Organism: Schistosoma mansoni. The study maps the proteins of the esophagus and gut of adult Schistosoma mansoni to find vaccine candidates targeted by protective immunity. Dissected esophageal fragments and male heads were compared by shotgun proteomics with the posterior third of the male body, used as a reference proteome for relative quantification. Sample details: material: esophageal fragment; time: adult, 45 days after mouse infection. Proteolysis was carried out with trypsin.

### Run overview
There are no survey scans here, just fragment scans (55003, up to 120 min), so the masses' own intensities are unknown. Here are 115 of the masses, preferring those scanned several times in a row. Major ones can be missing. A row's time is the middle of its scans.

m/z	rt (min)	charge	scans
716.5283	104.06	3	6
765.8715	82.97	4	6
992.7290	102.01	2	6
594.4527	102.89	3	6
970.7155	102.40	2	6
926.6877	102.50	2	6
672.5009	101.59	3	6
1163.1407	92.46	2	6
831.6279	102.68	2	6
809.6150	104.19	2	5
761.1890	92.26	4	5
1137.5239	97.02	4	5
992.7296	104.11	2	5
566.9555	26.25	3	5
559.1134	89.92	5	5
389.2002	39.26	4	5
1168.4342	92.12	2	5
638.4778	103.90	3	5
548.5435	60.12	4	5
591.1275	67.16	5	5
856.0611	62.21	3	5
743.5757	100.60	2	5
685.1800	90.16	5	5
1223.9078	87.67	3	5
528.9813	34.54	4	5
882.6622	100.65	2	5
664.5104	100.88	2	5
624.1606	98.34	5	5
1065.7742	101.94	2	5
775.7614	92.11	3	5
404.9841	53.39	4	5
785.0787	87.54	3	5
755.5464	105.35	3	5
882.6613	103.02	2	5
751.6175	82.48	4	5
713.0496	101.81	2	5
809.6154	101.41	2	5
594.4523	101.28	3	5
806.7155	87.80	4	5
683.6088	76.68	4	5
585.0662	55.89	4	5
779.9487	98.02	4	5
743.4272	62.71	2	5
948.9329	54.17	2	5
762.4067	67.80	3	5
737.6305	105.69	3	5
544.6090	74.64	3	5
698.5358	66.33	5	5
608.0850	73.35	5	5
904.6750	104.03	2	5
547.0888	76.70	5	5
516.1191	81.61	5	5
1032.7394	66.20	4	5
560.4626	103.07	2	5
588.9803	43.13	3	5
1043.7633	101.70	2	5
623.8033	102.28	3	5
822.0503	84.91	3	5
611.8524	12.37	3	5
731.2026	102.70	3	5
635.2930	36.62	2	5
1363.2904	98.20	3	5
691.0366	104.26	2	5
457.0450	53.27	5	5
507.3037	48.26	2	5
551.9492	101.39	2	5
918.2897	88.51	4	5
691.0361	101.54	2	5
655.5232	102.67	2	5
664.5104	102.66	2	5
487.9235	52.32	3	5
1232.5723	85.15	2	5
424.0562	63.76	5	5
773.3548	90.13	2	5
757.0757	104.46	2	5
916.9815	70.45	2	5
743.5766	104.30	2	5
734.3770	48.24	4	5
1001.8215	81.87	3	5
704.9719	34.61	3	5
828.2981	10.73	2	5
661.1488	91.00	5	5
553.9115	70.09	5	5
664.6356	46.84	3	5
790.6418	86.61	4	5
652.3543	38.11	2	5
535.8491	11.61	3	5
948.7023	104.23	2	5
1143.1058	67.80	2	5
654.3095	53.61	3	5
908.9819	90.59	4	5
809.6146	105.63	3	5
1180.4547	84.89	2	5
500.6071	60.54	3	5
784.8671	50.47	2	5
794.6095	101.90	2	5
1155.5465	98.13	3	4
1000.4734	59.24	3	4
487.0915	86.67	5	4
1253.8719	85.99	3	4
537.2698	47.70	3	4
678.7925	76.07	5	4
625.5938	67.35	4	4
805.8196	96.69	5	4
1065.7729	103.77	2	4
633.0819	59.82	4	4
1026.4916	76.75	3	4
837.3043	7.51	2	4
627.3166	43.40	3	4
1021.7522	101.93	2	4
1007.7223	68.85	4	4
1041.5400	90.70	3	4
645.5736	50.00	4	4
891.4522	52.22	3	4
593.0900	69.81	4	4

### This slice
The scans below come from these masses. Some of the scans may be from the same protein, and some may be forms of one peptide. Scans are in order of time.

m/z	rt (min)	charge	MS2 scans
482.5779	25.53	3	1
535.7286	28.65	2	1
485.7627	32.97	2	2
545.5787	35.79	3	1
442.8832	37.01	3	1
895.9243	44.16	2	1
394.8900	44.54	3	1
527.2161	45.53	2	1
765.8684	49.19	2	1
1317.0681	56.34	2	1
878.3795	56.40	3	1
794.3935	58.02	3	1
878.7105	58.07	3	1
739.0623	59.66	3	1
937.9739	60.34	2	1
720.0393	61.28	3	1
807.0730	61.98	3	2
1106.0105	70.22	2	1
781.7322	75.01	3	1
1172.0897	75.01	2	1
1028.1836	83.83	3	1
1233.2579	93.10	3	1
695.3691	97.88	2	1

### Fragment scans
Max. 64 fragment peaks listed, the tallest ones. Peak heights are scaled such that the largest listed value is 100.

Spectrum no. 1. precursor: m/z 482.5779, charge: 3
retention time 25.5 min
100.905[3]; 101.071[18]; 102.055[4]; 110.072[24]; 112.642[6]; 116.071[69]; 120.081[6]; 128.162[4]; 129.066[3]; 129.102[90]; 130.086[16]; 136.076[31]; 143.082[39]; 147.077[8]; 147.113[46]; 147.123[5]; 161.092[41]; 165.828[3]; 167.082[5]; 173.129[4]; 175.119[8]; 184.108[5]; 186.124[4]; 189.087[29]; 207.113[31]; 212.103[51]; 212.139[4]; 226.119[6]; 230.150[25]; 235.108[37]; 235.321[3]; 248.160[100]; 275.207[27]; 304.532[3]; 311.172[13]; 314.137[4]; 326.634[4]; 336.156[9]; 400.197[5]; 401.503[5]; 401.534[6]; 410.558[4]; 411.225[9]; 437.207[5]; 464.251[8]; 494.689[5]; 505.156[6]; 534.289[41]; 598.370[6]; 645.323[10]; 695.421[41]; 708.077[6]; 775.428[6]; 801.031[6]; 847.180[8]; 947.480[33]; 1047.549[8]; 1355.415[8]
Putative IDs:
#1 STPNVGDLQGSDKK	90%
Source protein: Serine/threonine kinase (A0A3Q0KQK0)
Annotation:
- 129.102: y1-H2O
- 147.113: y1
- 161.092: a2
- 534.289: y5
- 947.480: y9
- 189.087: b2
- 275.207: y2
- 101.071: immonium Q
- 130.086: y1-NH3
- 311.172: internal PNV
- 645.323: y6-NH3
- 775.428: y7

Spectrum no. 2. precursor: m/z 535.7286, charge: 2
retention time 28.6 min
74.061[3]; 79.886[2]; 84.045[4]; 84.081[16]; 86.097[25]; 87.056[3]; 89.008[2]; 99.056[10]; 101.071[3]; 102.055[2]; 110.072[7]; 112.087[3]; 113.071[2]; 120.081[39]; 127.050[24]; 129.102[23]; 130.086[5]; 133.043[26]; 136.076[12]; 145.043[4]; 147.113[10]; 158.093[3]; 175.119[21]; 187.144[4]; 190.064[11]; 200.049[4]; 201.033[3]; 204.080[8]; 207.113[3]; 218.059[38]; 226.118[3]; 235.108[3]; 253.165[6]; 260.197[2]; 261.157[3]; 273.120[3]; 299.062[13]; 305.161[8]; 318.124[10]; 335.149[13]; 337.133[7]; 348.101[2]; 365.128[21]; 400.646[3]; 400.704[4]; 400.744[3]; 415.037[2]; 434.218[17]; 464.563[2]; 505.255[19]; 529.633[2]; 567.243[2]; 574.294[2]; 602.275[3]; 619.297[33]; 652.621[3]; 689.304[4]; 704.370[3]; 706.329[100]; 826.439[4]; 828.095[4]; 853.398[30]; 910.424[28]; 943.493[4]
Putative IDs:
#1 C[Carbamidomethyl]GFSNAVC[Carbamidomethyl]R	99%
Source protein: Glutaredoxin domain-containing protein (A0A5K4F123)
Annotation:
- 706.329: y6
- 120.081: immonium F
- 218.059: b2
- 619.297: y5
- 853.398: y7
- 910.424: y8
- 133.043: a1
- 365.128: b3
- 175.119: y1
- 505.255: y4
- 434.218: y3
- 335.149: y2
- 190.064: a2
- 318.124: y2-NH3
- 337.133: a3
- 200.049: b2-H2O
- 689.304: y6-NH3
- 207.113: internal FS-CO
- 158.093: y1-NH3
- 112.087: immonium R-NH3
- 235.108: internal FS
- 602.275: y5-NH3
- 87.056: immonium N
- 273.120: internal SNA

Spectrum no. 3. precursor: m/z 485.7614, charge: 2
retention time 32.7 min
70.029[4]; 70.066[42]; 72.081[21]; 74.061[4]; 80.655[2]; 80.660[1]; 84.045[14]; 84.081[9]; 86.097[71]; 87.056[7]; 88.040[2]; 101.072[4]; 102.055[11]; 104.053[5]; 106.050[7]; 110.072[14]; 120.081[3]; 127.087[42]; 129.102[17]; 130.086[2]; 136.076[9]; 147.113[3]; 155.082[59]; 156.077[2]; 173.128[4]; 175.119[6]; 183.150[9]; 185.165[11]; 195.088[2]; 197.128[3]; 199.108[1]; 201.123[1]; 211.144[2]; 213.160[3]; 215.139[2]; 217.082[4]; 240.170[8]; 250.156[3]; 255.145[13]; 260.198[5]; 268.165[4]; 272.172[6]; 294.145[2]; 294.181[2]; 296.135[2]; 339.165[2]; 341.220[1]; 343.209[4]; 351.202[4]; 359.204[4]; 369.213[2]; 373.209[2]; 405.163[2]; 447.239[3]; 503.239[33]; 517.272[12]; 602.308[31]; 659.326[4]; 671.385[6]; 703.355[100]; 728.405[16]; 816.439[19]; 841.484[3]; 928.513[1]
Putative IDs:
#1 GPITVC[Carbamidomethyl]APR	99%
Source protein: Integrin (A0A5K4F4I2)
Annotation:
- 703.355: y6
- 86.097: immonium L/I
- 155.082: b2
- 70.066: immonium P
- 127.087: a2
- 503.239: y4
- 602.308: y5
- 72.081: immonium V
- 816.439: y7
- 255.145: y2-NH3
- 183.150: internal PI-CO
- 240.170: a3
- 175.119: y1
- 272.172: y2
- 74.061: immonium T
- 343.209: y3
- 268.165: b3
- 173.128: internal TV-CO
- 351.202: b4-H2O
- 250.156: b3-H2O
- 197.128: internal IT-H2O
- 369.213: b4
- 215.139: internal IT
- 211.144: internal PI
- 341.220: a4
- 201.123: internal TV
Probable co-eluting peptide: VIAMNSIGPSKPSR/3 at m/z 486.27, with b2 213.160, y3 359.204, y6 671.385, y7 728.405, y8 841.484

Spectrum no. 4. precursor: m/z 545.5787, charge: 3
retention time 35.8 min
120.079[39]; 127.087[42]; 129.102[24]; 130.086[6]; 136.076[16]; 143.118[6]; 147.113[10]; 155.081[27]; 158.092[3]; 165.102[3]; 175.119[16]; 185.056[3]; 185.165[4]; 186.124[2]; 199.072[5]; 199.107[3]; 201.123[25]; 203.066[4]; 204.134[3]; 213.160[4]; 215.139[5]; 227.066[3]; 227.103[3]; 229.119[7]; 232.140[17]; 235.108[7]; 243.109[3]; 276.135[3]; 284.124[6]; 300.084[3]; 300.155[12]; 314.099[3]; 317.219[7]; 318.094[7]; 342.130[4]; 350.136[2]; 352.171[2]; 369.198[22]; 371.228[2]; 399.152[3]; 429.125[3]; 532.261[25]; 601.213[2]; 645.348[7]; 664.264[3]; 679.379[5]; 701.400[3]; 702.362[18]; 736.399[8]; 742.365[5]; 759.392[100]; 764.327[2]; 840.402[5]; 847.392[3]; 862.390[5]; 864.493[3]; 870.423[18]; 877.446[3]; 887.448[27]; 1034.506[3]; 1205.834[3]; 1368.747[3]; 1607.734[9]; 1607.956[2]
Putative IDs:
#1 GPEDSDFQGGLYHGR	99%
Source protein: Putative non-canonical ubiquitin conjugating enzyme (A0A3Q0KTQ5)
Annotation:
- 759.392: y7
- 127.087: a2
- 120.079: immonium F
- 155.081: b2
- 887.448: y8
- 532.261: y4
- 369.198: y3
- 870.423: y8-NH3
- 702.362: y6
- 232.140: y2
- 136.076: immonium Y
- 175.119: y1
- 645.348: y5
- 318.094: internal DSD
- 284.124: b3
- 742.365: y7-NH3
- 342.130: internal PED
- 203.066: internal DS
- 185.056: internal DS-H2O
- 276.135: internal FQ
- 300.084: internal DSD-H2O
- 399.152: b4
- 227.103: internal PE
- 199.107: internal PE-CO
- 1034.506: y9
- 158.092: y1-NH3
- 243.109: internal QGG
- 601.213: b6
- 352.171: y3-NH3
- 350.136: internal SDF

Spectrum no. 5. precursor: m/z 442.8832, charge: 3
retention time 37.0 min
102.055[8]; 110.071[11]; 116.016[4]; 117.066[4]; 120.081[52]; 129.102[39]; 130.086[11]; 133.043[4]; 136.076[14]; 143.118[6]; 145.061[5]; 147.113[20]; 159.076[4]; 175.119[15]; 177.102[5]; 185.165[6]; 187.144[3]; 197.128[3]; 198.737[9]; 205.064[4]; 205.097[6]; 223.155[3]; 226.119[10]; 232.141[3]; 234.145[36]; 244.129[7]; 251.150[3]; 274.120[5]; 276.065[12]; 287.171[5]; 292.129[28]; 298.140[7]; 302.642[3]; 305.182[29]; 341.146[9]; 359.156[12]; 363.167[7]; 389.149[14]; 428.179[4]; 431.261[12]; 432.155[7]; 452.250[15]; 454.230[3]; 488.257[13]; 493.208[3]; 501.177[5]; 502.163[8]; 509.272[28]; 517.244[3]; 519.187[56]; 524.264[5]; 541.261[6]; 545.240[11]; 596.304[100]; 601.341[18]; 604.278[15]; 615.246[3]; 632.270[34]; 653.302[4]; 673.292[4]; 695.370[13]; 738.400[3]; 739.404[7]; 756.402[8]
Putative IDs:
#1 DKDC[Carbamidomethyl]LVSGFASK	99%
Source protein: Trimeric G-protein gamma subunit (Q8IT61)
Annotation:
- 596.304: y6
- 519.187: b4
- 120.081: immonium F
- 129.102: y1-H2O
- 234.145: y2
- 632.270: b5
- 305.182: y3
- 509.272: y5
- 292.129: internal SGF
- 147.113: y1
- 604.278: a5
- 452.250: y4
- 389.149: internal DC[Carbamidomethyl]L
- 695.370: y7
- 359.156: b3
- 276.065: internal DC[Carbamidomethyl]
- 130.086: y1-NH3
- 226.119: b2-H2O
- 341.146: b3-H2O
- 502.163: b4-NH3
- 363.167: internal SGFA
- 244.129: b2
- 205.097: internal GF
- 287.171: y3-H2O
- 145.061: internal SG
- 274.120: internal C[Carbamidomethyl]L
- 501.177: b4-H2O
- 177.102: internal GF-CO
- 133.043: immonium C(cam)
- 117.066: internal SG-CO
- 159.076: internal AS
- 615.246: b5-NH3
- 517.244: internal KDC[Carbamidomethyl]L

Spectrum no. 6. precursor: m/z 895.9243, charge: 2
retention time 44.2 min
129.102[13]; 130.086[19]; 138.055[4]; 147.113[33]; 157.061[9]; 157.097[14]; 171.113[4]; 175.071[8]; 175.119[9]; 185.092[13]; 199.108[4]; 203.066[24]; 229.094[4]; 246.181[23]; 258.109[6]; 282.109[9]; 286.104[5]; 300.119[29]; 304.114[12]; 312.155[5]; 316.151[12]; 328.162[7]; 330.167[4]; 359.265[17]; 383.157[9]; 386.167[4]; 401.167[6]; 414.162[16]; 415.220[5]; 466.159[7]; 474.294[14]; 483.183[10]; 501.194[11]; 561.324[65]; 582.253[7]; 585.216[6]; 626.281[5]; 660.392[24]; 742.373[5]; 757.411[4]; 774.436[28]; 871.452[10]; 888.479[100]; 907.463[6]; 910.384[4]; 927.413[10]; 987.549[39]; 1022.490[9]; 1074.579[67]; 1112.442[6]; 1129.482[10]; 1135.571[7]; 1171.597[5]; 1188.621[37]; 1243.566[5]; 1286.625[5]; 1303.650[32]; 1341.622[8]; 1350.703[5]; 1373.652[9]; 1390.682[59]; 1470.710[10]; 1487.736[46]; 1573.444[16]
Putative IDs:
#1 SDTPSDNSVNNVSDLVK	99%
Source protein: Glutaredoxin domain-containing protein (A0A5K4F123)
Annotation:
- 888.479: y8
- 1074.579: y10
- 561.324: y5
- 1390.682: y13
- 1487.736: y14
- 987.549: y9
- 1188.621: y11
- 147.113: y1
- 1303.650: y12
- 300.119: internal PSD
- 774.436: y7
- 660.392: y6
- 203.066: b2
- 246.181: y2
- 130.086: y1-NH3
- 359.265: y3
- 414.162: internal PSDN
- 157.097: internal PS-CO
- 474.294: y4
- 185.092: internal PS
- 129.102: y1-H2O
- 316.151: internal SDL
- 304.114: b3
- 501.194: internal PSDNS
- 871.452: y8-NH3
- 1470.710: y14-NH3
- 282.109: internal PSD-H2O
- 1373.652: y13-NH3
- 383.157: b4-H2O
- 175.071: a2
- 328.162: internal VNN
- 401.167: b4
- 585.216: b6-H2O
- 415.220: internal VSDL
- 286.104: b3-H2O
- 1286.625: y12-NH3
- 1171.597: y11-NH3
- 757.411: y7-NH3
- 199.108: internal TP
- 229.094: internal NN
- 171.113: internal TP-CO

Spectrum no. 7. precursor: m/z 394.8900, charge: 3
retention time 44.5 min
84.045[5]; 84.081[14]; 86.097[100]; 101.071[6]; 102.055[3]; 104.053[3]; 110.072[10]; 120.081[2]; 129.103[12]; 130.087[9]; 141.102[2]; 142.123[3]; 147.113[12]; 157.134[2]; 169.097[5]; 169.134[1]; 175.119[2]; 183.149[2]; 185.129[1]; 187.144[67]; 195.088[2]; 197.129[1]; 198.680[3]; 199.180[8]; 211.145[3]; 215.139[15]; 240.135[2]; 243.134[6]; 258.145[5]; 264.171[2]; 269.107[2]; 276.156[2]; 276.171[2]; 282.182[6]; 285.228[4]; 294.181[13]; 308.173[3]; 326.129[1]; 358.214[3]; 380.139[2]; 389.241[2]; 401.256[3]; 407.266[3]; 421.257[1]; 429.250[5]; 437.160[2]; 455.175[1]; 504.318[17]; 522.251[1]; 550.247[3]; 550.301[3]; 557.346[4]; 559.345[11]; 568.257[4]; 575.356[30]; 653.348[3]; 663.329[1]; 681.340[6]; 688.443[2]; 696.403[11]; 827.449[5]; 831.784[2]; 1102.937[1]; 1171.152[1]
Putative IDs:
#1 ILEMHGILEK	98%
Source protein: Glutaredoxin domain-containing protein (A0A5K4F123)
Annotation:
- 86.097: immonium L/I
- 84.081: immonium K-NH3
- 147.113: y1
- 129.103: y1-H2O
- 559.345: y5
- 696.403: y6
- 110.072: immonium H
- 130.087: y1-NH3
- 199.180: a2
- 681.340: b6
- 84.045: immonium E-H2O
- 258.145: y2-H2O
- 827.449: y7
- 653.348: a6
- 102.055: immonium E
- 308.173: internal HGI
- 104.053: immonium M
- 389.241: y3
- 276.156: y2
- 421.257: internal HGIL
- 326.129: internal MHG
- 455.175: internal EMHG
- 663.329: b6-H2O
Probable co-eluting peptide: TIAPLFK/2 at m/z 395.25, with b2 215.139, y2 294.181, y3 407.266, y4 504.318, y5 575.356, y6 688.443

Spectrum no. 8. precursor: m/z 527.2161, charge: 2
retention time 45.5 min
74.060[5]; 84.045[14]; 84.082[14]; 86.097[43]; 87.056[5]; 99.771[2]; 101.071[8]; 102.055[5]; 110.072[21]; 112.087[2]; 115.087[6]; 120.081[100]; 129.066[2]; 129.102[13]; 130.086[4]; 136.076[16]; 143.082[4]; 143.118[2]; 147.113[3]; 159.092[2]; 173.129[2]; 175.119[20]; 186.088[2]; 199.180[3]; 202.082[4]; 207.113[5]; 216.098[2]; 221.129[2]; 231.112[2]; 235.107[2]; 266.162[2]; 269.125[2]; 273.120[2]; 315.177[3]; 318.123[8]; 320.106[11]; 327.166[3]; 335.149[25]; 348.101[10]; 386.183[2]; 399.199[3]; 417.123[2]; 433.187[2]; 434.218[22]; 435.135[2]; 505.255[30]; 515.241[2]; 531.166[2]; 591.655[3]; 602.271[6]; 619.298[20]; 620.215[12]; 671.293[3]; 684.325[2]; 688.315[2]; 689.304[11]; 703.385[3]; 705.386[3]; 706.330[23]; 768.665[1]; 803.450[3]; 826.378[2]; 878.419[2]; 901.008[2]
Against scan 2, the neutral mass is about 17.03 Da lighter. Shared peaks include that scan's y1, y2, y3, y4, y5 and y6. Shifted by that mass: scan 2's b3 to 348.101.
Putative IDs:
#1 C[Pyro-carbamidomethyl]GFSNAVC[Carbamidomethyl]R	70%
#2 none of these	30%
Source protein: Glutaredoxin domain-containing protein (A0A5K4F123), if the peptide is right
Annotation:
- 120.081: immonium F
- 505.255: y4
- 335.149: y2
- 706.330: y6
- 434.218: y3
- 175.119: y1
- 619.298: y5
- 620.215: b6
- 320.106: a3
- 689.304: y6-NH3
- 348.101: b3
- 318.123: y2-NH3
- 602.271: y5-NH3
- 207.113: internal FS-CO
- 87.056: immonium N
- 202.082: internal SN
- 273.120: internal SNA
- 235.107: internal FS
- 531.166: b5-H2O
- 417.123: b4-H2O
- 435.135: b4
- 112.087: immonium R-NH3
- 688.315: y6-H2O
- 186.088: internal NA

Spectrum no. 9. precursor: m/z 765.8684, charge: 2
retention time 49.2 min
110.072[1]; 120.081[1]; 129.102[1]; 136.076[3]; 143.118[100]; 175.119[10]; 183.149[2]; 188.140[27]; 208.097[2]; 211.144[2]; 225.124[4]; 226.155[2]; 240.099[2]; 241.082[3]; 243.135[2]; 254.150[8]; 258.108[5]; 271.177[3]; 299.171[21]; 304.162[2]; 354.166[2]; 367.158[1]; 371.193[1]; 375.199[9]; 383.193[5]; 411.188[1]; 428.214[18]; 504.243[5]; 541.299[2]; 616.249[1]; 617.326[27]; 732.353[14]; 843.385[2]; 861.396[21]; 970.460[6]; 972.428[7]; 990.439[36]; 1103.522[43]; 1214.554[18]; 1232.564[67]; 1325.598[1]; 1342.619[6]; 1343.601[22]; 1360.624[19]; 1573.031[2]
Putative IDs:
#1 GIGM[Oxidation]VYSGLSPDYR	60%
#2 none of these	40%
Source protein: Proteasome subunit alpha type (A0A3Q0KH81), if the peptide is right
Annotation:
- 143.118: a2
- 1343.601: y12-NH3
- 1360.624: y12
- 732.353: y6-H2O
- 175.119: y1
- 1342.619: y12-H2O
- 136.076: immonium Y

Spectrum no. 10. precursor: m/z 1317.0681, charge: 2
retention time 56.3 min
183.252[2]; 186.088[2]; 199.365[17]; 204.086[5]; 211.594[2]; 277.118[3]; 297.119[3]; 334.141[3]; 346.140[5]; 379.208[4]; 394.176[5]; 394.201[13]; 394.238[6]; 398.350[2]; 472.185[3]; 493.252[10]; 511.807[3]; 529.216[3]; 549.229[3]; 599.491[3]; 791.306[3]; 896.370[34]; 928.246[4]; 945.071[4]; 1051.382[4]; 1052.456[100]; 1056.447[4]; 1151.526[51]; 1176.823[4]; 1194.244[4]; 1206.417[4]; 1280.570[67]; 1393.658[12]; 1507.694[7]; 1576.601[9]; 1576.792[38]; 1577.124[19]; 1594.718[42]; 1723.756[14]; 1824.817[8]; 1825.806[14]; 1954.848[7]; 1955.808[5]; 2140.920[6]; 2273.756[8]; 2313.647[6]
Putative IDs:
#1 ESFEGQMTESNIEVGVC[Carbamidomethyl]NENGFR	99%
Source protein: Proteasome subunit alpha type (A0A3Q0KH81)
Annotation:
- 1052.456: y9
- 1280.570: y11
- 1151.526: y10
- 1594.718: y14
- 896.370: y7
- 1723.756: y15
- 1825.806: y16+i
- 1393.658: y12
- 493.252: y4
- 1824.817: y16
- 1507.694: y13
- 346.140: b3-H2O
- 379.208: y3
- 791.306: b7-H2O
- 277.118: internal FE
- 334.141: internal FEG
- 186.088: internal GQ

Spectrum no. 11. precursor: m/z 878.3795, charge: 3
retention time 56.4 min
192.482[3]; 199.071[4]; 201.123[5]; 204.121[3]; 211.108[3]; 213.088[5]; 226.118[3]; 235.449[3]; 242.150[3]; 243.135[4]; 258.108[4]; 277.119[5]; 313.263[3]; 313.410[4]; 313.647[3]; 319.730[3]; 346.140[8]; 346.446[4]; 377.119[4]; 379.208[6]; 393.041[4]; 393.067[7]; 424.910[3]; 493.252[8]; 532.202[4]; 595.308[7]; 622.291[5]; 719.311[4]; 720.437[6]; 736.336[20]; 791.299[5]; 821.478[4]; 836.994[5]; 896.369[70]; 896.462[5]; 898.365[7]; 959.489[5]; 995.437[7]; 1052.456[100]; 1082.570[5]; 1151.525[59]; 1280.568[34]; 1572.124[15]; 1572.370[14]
Same neutral mass as scan 10, in a different charge state and at about the same time. Shared peaks include that scan's y3, y4, y7, y9, y10 and y11.
Putative IDs:
#1 ESFEGQMTESNIEVGVC[Carbamidomethyl]NENGFR	90%
Source protein: Proteasome subunit alpha type (A0A3Q0KH81)
Annotation:
- 1052.456: y9
- 896.369: y7
- 1151.525: y10
- 1280.568: y11
- 736.336: y6
- 493.252: y4
- 346.140: b3-H2O
- 995.437: y8
- 379.208: y3
- 791.299: b7-H2O
- 277.119: internal FE
- 622.291: y5
- 719.311: y6-NH3
- 199.071: b2-H2O
- 532.202: b5-H2O
- 243.135: internal IE

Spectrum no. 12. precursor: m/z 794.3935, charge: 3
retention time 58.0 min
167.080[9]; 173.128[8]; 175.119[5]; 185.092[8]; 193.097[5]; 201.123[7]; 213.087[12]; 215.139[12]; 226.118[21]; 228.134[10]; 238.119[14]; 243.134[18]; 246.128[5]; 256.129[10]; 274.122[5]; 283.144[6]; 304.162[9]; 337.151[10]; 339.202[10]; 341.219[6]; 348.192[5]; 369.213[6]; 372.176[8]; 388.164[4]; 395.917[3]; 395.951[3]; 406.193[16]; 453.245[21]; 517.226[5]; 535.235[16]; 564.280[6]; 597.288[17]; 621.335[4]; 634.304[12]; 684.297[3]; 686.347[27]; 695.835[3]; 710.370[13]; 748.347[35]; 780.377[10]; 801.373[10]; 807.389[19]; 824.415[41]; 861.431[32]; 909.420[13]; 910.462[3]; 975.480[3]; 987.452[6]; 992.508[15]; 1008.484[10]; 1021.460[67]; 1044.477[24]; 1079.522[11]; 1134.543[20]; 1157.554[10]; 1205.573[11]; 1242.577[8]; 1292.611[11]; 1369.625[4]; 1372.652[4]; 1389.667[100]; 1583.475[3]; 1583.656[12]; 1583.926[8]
Putative IDs:
#1 LEEPQLNPAPSAIC[Carbamidomethyl]LNVEGSDK	99%
Source protein: Integrin (A0A5K4F4I2)
Annotation:
- 1389.667: y13
- 1021.460: y9
- 824.415: b7
- 748.347: y7
- 861.431: y8
- 226.118: internal PQ
- 453.245: internal PQLN
- 1134.543: y10
- 807.389: b7-NH3
- 243.134: b2
- 597.288: b5
- 406.193: y4
- 535.235: y5
- 992.508: b9
- 238.119: internal APS-H2O
- 710.370: b6
- 634.304: y6
- 215.139: a2
- 1205.573: y11
- 1292.611: y12
- 256.129: internal APS
- 339.202: internal PQL
- 228.134: internal LN
- 167.080: internal PS-H2O
- 185.092: internal PS
- 372.176: b3
- 369.213: internal PSAI
- 246.128: internal IC[Carbamidomethyl]-CO
- 274.122: internal IC[Carbamidomethyl]
- 517.226: y5-H2O
- 1372.652: y13-NH3
- 621.335: internal PQLNPA
- 388.164: internal C[Carbamidomethyl]LN
- 975.480: b9-NH3
Probable co-eluting peptide: GYPDIGWDPVEGER/2 at m/z 795.36, with y1 175.119, y2 304.162, y6 686.347, y7 801.373, y8 987.452, y9 1044.477, y10 1157.554

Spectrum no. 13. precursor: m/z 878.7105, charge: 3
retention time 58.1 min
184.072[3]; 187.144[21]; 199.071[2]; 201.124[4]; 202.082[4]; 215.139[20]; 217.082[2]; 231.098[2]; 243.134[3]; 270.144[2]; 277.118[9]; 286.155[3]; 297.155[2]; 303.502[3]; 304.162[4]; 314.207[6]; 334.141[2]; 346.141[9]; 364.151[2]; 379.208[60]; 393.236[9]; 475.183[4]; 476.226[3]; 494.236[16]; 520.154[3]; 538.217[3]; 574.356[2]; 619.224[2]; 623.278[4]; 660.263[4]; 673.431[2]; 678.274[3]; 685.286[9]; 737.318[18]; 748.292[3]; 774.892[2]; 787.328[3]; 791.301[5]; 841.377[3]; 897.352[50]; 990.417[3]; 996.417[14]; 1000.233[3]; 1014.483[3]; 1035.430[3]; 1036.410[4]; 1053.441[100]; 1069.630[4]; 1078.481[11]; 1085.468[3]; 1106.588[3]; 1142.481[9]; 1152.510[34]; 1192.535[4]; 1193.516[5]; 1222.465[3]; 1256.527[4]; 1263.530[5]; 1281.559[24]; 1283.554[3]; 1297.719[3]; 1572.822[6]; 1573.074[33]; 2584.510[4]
Compared with scan 10, this peptide measures about 0.99 Da heavier. Recurring here: that scan's y3. Shifted by that mass: scan 10's y4 to 494.236, y7 to 897.352, y9 to 1053.441, y10 to 1152.510, y11 to 1281.559.
Putative IDs:
#1 ESFEGQMTESNIEVGVC[Carbamidomethyl]NEN[Deamidated]GFR	99%
Source protein: Proteasome subunit alpha type (A0A3Q0KH81)
Annotation:
- 1053.441: y9
- 379.208: y3
- 897.352: y7
- 1152.510: y10
- 1281.559: y11
- 215.139: internal IE-CO
- 737.318: y6
- 494.236: y4
- 996.417: y8
- 346.141: b3-H2O
- 277.118: internal FE
- 791.301: b7-H2O
- 660.263: b6-H2O
- 202.082: internal SN
- 1036.410: y9-NH3
- 475.183: b4-H2O
- 623.278: y5
- 1035.430: y9-H2O
- 1222.465: b11-H2O
- 243.134: internal IE
- 184.072: internal SN-H2O
- 476.226: y4-H2O
- 678.274: b6
- 334.141: internal FEG
- 364.151: b3
- 199.071: b2-H2O
- 231.098: internal TE
- 217.082: b2

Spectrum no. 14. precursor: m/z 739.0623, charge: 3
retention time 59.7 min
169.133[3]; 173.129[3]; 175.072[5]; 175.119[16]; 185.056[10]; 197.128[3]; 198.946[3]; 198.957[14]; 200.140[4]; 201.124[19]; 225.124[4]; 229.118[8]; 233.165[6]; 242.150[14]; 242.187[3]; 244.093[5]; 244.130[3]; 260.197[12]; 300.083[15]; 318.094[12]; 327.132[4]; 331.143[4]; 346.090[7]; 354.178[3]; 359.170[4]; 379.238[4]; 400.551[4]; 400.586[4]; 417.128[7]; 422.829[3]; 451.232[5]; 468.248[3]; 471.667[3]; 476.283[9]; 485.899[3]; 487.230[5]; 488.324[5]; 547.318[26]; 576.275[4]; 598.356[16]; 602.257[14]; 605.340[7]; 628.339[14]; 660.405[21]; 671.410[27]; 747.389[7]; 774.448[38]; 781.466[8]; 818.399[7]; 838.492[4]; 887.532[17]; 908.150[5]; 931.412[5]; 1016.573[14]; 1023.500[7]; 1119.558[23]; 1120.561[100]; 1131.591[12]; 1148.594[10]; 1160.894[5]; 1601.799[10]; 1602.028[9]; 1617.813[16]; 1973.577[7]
Putative IDs:
#1 IQDKIPFNQDELNLASTLR	99%
Source protein: Integrin (A0A5K4F4I2)
Annotation:
- 774.448: y7
- 547.318: y5
- 660.405: y6
- 887.532: y8
- 1617.813: y14
- 175.119: y1
- 598.356: b5
- 1016.573: y9
- 242.150: b2
- 602.257: internal PFNQD
- 1131.591: y10
- 476.283: y4
- 487.230: internal PFNQ
- 225.124: b2-NH3
- 359.170: internal PFN
- 468.248: b4-NH3

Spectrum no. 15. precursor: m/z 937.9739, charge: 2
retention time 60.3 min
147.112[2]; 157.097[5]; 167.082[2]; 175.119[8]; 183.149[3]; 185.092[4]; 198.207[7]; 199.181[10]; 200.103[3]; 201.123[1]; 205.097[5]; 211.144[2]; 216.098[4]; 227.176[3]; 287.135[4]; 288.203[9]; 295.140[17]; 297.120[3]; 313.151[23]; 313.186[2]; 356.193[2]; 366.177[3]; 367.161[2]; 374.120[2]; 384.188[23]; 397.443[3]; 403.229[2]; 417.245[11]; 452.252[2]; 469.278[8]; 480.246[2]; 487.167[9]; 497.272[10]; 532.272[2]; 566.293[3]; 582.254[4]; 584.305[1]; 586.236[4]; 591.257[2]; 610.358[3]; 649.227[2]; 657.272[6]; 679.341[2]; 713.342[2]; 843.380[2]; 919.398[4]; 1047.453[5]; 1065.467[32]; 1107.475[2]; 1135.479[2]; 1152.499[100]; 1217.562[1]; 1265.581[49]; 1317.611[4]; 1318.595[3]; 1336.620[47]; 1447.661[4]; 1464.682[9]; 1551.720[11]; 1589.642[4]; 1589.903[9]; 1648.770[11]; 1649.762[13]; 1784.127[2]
Putative IDs:
#1 ILPSQALSEPC[Carbamidomethyl]FDELR	99%
Source protein: Serine/threonine kinase (A0A3Q0KQK0)
Annotation:
- 1152.499: y9
- 1265.581: y10
- 1336.620: y11
- 1065.467: y8
- 313.151: internal PSQ
- 384.188: internal PSQA
- 295.140: internal PSQ-H2O
- 1649.762: y14+i
- 1648.770: y14
- 417.245: y3
- 1551.720: y13
- 497.272: internal PSQAL
- 199.181: a2
- 1464.682: y12
- 288.203: y2
- 175.119: y1
- 157.097: internal PS-CO
- 1047.453: y8-H2O
- 185.092: internal PS
- 919.398: y7-NH3
- 216.098: internal SQ
- 287.135: internal SQA
- 1447.661: y12-NH3
- 227.176: b2
- 183.149: internal LP-CO
- 200.103: internal QA
- 610.358: b6
- 1135.479: y9-NH3
- 679.341: y5
- 532.272: y4
- 211.144: internal LP
- 167.082: internal PS-H2O
- 649.227: internal PC[Carbamidomethyl]FDE
- 313.186: internal QAL
- 584.305: internal PSQALS
- 201.123: internal LS

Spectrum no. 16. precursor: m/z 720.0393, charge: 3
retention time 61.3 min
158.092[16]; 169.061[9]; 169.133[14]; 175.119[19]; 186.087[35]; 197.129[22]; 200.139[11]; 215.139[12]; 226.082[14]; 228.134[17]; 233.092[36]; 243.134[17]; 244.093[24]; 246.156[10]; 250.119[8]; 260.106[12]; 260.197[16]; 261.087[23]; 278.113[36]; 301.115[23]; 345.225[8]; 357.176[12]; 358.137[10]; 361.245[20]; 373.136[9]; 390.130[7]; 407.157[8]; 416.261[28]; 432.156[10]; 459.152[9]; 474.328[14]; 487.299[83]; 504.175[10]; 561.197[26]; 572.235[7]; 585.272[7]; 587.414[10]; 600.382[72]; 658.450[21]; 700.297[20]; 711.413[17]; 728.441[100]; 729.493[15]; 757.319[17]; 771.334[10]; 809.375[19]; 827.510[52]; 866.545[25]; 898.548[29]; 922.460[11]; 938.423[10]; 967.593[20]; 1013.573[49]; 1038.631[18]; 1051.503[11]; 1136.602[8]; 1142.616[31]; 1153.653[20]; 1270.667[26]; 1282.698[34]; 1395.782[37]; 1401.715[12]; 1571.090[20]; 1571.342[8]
Putative IDs:
#1 YNENLELEDATHAAILTLK	99%
Source protein: Proteasome subunit alpha type (A0A3Q0KH81)
Annotation:
- 1395.782: y13
- 278.113: b2
- 1282.698: y12
- 866.545: y8
- 261.087: b2-NH3
- 658.450: y6
- 361.245: y3
- 1153.653: y11
- 967.593: y9
- 1038.631: y10
- 260.197: y2
- 729.493: y7
- 474.328: y4
- 357.176: internal ENL
- 260.106: b2-H2O
- 504.175: b4-NH3
- 358.137: internal NEN
- 587.414: y5
- 250.119: a2
- 407.157: b3
- 390.130: b3-NH3

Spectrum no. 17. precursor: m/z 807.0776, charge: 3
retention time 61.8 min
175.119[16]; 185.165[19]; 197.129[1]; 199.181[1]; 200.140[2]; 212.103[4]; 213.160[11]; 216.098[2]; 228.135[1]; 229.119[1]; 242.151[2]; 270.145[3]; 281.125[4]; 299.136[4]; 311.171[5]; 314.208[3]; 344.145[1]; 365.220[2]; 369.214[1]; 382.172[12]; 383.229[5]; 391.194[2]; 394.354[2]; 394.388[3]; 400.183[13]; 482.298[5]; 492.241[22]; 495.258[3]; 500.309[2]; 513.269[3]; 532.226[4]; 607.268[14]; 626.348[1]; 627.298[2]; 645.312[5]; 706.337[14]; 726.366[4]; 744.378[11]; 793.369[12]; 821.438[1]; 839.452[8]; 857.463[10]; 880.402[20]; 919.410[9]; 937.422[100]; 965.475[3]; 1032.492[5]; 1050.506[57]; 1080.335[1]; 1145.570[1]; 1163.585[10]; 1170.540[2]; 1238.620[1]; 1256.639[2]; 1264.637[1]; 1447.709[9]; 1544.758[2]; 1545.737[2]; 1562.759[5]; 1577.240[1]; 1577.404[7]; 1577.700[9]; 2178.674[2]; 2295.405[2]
Putative IDs:
#1 VITSVEDIPSNTLLGSSVDTTDR	99%
Source protein: Integrin (A0A5K4F4I2)
Annotation:
- 937.422: y9
- 1050.506: y10
- 492.241: y4
- 880.402: y8
- 185.165: a2
- 175.119: y1
- 607.268: y5
- 706.337: y6
- 400.183: internal PSNT
- 793.369: y7
- 213.160: b2
- 744.378: b7
- 1163.585: y11
- 857.463: b8
- 1447.709: y14-H2O
- 919.410: y9-H2O
- 839.452: b8-H2O
- 1032.492: y10-H2O
- 1562.759: y15
- 383.229: b4-H2O
- 482.298: b5-H2O
- 299.136: internal PSN
- 281.125: internal PSN-H2O
- 726.366: b7-H2O
- 513.269: internal PSNTL
- 314.208: b3
- 1544.758: y15-H2O
- 1256.639: b12
- 1545.737: y15-NH3
- 216.098: internal NT
- 391.194: y3
- 500.309: b5
- 1238.620: b12-H2O
- 229.119: internal VE
- 344.145: internal VED
- 626.348: internal PSNTLL
- 1264.637: y12
- 1145.570: y11-H2O

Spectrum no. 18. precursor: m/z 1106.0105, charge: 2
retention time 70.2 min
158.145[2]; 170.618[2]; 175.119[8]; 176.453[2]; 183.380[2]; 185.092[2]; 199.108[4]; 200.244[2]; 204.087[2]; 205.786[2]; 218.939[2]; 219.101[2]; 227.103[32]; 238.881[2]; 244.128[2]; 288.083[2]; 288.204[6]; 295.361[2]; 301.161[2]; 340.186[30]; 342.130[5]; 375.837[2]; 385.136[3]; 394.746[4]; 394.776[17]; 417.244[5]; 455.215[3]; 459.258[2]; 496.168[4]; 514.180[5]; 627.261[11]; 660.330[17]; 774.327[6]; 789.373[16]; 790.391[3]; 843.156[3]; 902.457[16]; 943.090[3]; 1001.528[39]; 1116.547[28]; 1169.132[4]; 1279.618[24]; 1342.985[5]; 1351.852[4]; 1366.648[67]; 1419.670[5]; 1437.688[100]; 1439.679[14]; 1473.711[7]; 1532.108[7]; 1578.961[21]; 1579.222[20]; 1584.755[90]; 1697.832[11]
Putative IDs:
#1 GDDPELFASYDVLENEELR	99%
Source protein: Glutaredoxin domain-containing protein (A0A5K4F123)
Annotation:
- 1437.688: y12
- 1584.755: y13
- 1366.648: y11
- 1001.528: y8
- 227.103: internal PE
- 340.186: internal PEL
- 1116.547: y9
- 1279.618: y10
- 660.330: y5
- 789.373: y6
- 902.457: y7
- 627.261: b6
- 1697.832: y14
- 175.119: y1
- 774.327: b7
- 288.204: y2
- 514.180: b5
- 342.130: internal DPE
- 417.244: y3
- 1419.670: y12-H2O
- 199.108: internal PE-CO
- 496.168: b5-H2O
- 455.215: internal DPEL
- 385.136: b4
- 288.083: b3

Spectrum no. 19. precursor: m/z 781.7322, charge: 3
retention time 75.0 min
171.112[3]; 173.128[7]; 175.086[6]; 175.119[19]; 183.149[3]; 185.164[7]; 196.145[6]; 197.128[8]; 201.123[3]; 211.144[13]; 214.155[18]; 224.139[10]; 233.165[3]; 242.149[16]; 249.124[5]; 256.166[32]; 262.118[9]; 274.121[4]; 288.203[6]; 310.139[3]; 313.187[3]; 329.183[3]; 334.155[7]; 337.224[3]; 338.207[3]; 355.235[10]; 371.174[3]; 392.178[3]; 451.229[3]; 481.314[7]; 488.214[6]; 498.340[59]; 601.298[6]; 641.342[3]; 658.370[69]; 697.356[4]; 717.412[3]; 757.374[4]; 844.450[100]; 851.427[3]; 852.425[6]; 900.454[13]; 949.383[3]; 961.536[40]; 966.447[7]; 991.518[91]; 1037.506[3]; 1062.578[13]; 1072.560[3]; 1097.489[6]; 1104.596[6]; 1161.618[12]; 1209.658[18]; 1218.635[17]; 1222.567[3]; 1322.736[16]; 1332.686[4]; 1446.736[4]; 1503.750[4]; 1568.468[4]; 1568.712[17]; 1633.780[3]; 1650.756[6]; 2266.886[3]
Putative IDs:
#1 GVVIGSPTEGNNGGLFWC[Carbamidomethyl]PLLR	99%
Source protein: Integrin (A0A5K4F4I2)
Annotation:
- 844.450: y6
- 991.518: y7
- 658.370: y5
- 498.340: y4
- 256.166: b3
- 175.119: y1
- 1218.635: y10
- 211.144: internal PL
- 1161.618: y9
- 481.314: y4-NH3
- 334.155: internal FW
- 288.203: y2
- 1104.596: y8
- 1332.686: y11
- 1446.736: y12
- 1503.750: y13
- 641.342: y5-NH3
- 371.174: internal C[Carbamidomethyl]PL
- 1222.567: b14-NH3
- 183.149: internal PL-CO
- 171.112: internal IG

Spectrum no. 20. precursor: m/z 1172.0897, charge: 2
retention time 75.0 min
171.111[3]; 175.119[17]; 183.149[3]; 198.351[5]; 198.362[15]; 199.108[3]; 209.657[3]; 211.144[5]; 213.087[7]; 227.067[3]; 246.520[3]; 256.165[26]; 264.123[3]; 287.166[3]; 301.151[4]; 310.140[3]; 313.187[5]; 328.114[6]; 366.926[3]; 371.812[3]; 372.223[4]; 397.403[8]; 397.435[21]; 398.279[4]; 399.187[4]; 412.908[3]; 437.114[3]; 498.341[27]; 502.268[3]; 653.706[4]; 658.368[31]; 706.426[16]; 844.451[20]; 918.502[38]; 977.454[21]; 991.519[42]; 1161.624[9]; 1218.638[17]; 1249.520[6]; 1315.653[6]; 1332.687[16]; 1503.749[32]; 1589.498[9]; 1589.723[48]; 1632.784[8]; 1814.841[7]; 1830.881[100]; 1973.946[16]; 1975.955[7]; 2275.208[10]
Same neutral mass as scan 19, at another charge and at about the same time. The peaks in common include scan 19's y4, y5, y6, y7, y9, y10, y11 and y13.
Putative IDs:
#1 GVVIGSPTEGNNGGLFWC[Carbamidomethyl]PLLR	90%
Source protein: Integrin (A0A5K4F4I2)
Annotation:
- 1830.881: y16
- 991.519: y7
- 1503.749: y13
- 658.368: y5
- 498.341: y4
- 256.165: b3
- 844.451: y6
- 1218.638: y10
- 175.119: y1
- 1332.687: y11
- 1161.624: y9
- 1632.784: y14
- 1315.653: y11-NH3
- 211.144: internal PL
- 199.108: internal PT
- 183.149: internal PL-CO
- 171.111: internal IG

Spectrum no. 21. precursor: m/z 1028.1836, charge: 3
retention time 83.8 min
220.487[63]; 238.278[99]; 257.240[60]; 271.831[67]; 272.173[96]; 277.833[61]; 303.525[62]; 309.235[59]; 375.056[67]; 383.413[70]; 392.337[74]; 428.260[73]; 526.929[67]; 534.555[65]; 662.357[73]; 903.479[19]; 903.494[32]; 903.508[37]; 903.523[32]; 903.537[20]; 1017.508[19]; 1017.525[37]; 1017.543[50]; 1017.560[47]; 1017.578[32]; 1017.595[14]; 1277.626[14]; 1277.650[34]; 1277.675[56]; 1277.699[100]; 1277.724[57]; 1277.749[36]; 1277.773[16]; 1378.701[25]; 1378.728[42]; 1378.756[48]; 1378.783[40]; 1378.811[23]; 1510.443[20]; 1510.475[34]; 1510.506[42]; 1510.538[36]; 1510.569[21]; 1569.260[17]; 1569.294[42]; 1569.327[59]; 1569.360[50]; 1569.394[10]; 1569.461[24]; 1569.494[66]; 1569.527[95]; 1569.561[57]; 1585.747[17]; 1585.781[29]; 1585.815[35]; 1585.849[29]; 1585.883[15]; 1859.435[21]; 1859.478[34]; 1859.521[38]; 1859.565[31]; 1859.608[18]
Putative IDs: unidentified
Part of the spectrum fits: ANTMTAPFKQMENIQTFLNAAVAYGVPR/3 at m/z 1028.52, with y2 272.173, y4 428.260, y9 903.508, y10 1017.543, y12 1277.699, y13 1378.756

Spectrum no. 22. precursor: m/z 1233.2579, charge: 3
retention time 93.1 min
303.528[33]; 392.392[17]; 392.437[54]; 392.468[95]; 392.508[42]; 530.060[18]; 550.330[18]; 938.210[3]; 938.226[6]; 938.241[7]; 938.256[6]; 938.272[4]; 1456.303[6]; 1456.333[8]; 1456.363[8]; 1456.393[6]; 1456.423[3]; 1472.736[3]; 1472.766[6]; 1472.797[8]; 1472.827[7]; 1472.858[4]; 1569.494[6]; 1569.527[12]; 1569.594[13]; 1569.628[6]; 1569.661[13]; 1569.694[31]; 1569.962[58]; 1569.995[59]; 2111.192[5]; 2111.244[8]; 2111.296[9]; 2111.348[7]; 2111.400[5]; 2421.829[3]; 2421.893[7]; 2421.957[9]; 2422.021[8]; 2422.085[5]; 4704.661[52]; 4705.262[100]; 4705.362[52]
Putative IDs: unassigned

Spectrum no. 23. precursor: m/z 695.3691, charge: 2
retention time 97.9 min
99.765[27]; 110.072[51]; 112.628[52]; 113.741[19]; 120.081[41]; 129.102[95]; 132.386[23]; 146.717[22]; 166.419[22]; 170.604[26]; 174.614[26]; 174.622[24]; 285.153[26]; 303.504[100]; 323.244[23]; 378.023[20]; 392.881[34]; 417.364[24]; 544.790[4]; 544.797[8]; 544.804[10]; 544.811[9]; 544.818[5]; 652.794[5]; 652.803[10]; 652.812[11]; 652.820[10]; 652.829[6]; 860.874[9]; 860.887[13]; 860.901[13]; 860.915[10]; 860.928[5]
Putative IDs: no confident match

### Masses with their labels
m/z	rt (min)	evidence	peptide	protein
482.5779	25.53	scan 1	STPNVGDLQGSDKK	Serine/threonine kinase (A0A3Q0KQK0)
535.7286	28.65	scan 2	C[Carbamidomethyl]GFSNAVC[Carbamidomethyl]R	Glutaredoxin domain-containing protein (A0A5K4F123)
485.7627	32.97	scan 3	GPITVC[Carbamidomethyl]APR	Integrin (A0A5K4F4I2)
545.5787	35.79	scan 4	GPEDSDFQGGLYHGR	Putative non-canonical ubiquitin conjugating enzyme (A0A3Q0KTQ5)
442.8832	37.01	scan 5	DKDC[Carbamidomethyl]LVSGFASK	Trimeric G-protein gamma subunit (Q8IT61)
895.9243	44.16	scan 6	SDTPSDNSVNNVSDLVK	Glutaredoxin domain-containing protein (A0A5K4F123)
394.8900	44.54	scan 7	ILEMHGILEK	Glutaredoxin domain-containing protein (A0A5K4F123)
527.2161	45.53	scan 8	C[Pyro-carbamidomethyl]GFSNAVC[Carbamidomethyl]R (uncertain)	Glutaredoxin domain-containing protein (A0A5K4F123), if the peptide is right
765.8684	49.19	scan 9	GIGM[Oxidation]VYSGLSPDYR (uncertain)	Proteasome subunit alpha type (A0A3Q0KH81), if the peptide is right
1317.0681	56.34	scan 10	ESFEGQMTESNIEVGVC[Carbamidomethyl]NENGFR	Proteasome subunit alpha type (A0A3Q0KH81)
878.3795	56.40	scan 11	ESFEGQMTESNIEVGVC[Carbamidomethyl]NENGFR	Proteasome subunit alpha type (A0A3Q0KH81)
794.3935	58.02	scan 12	LEEPQLNPAPSAIC[Carbamidomethyl]LNVEGSDK	Integrin (A0A5K4F4I2)
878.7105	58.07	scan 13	ESFEGQMTESNIEVGVC[Carbamidomethyl]NEN[Deamidated]GFR	Proteasome subunit alpha type (A0A3Q0KH81)
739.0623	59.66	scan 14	IQDKIPFNQDELNLASTLR	Integrin (A0A5K4F4I2)
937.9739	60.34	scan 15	ILPSQALSEPC[Carbamidomethyl]FDELR	Serine/threonine kinase (A0A3Q0KQK0)
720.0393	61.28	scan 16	YNENLELEDATHAAILTLK	Proteasome subunit alpha type (A0A3Q0KH81)
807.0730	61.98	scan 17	VITSVEDIPSNTLLGSSVDTTDR	Integrin (A0A5K4F4I2)
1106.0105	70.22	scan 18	GDDPELFASYDVLENEELR	Glutaredoxin domain-containing protein (A0A5K4F123)
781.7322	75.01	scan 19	GVVIGSPTEGNNGGLFWC[Carbamidomethyl]PLLR	Integrin (A0A5K4F4I2)
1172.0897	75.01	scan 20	GVVIGSPTEGNNGGLFWC[Carbamidomethyl]PLLR	Integrin (A0A5K4F4I2)
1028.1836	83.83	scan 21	unassigned	-
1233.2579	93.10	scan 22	unassigned	-
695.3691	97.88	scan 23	unassigned	-

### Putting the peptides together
- Scans 1 and 15: 2 peptides of Serine/threonine kinase (A0A3Q0KQK0). These scans cover residues 397-412 and 469-482 of its 640 residues.
- Scans 2, 6, 7 and 18: 4 peptides of Glutaredoxin domain-containing protein (A0A5K4F123). These scans cover residues 51-67, 84-102 and 106-124 of its 183 residues. Scan 8 may belong here too.
- Scans 3, 12, 14, 17, 19 and 20: 5 peptides of Integrin (A0A5K4F4I2). These scans cover residues 62-83, 121-129, 151-172, 220-242 and 677-695 of its 1286 residues.
- Scans 10, 11, 13 and 16: 2 peptides of Proteasome subunit alpha type (A0A3Q0KH81). These scans cover residues 179-220 of its 235 residues. Scan 9 may belong here too.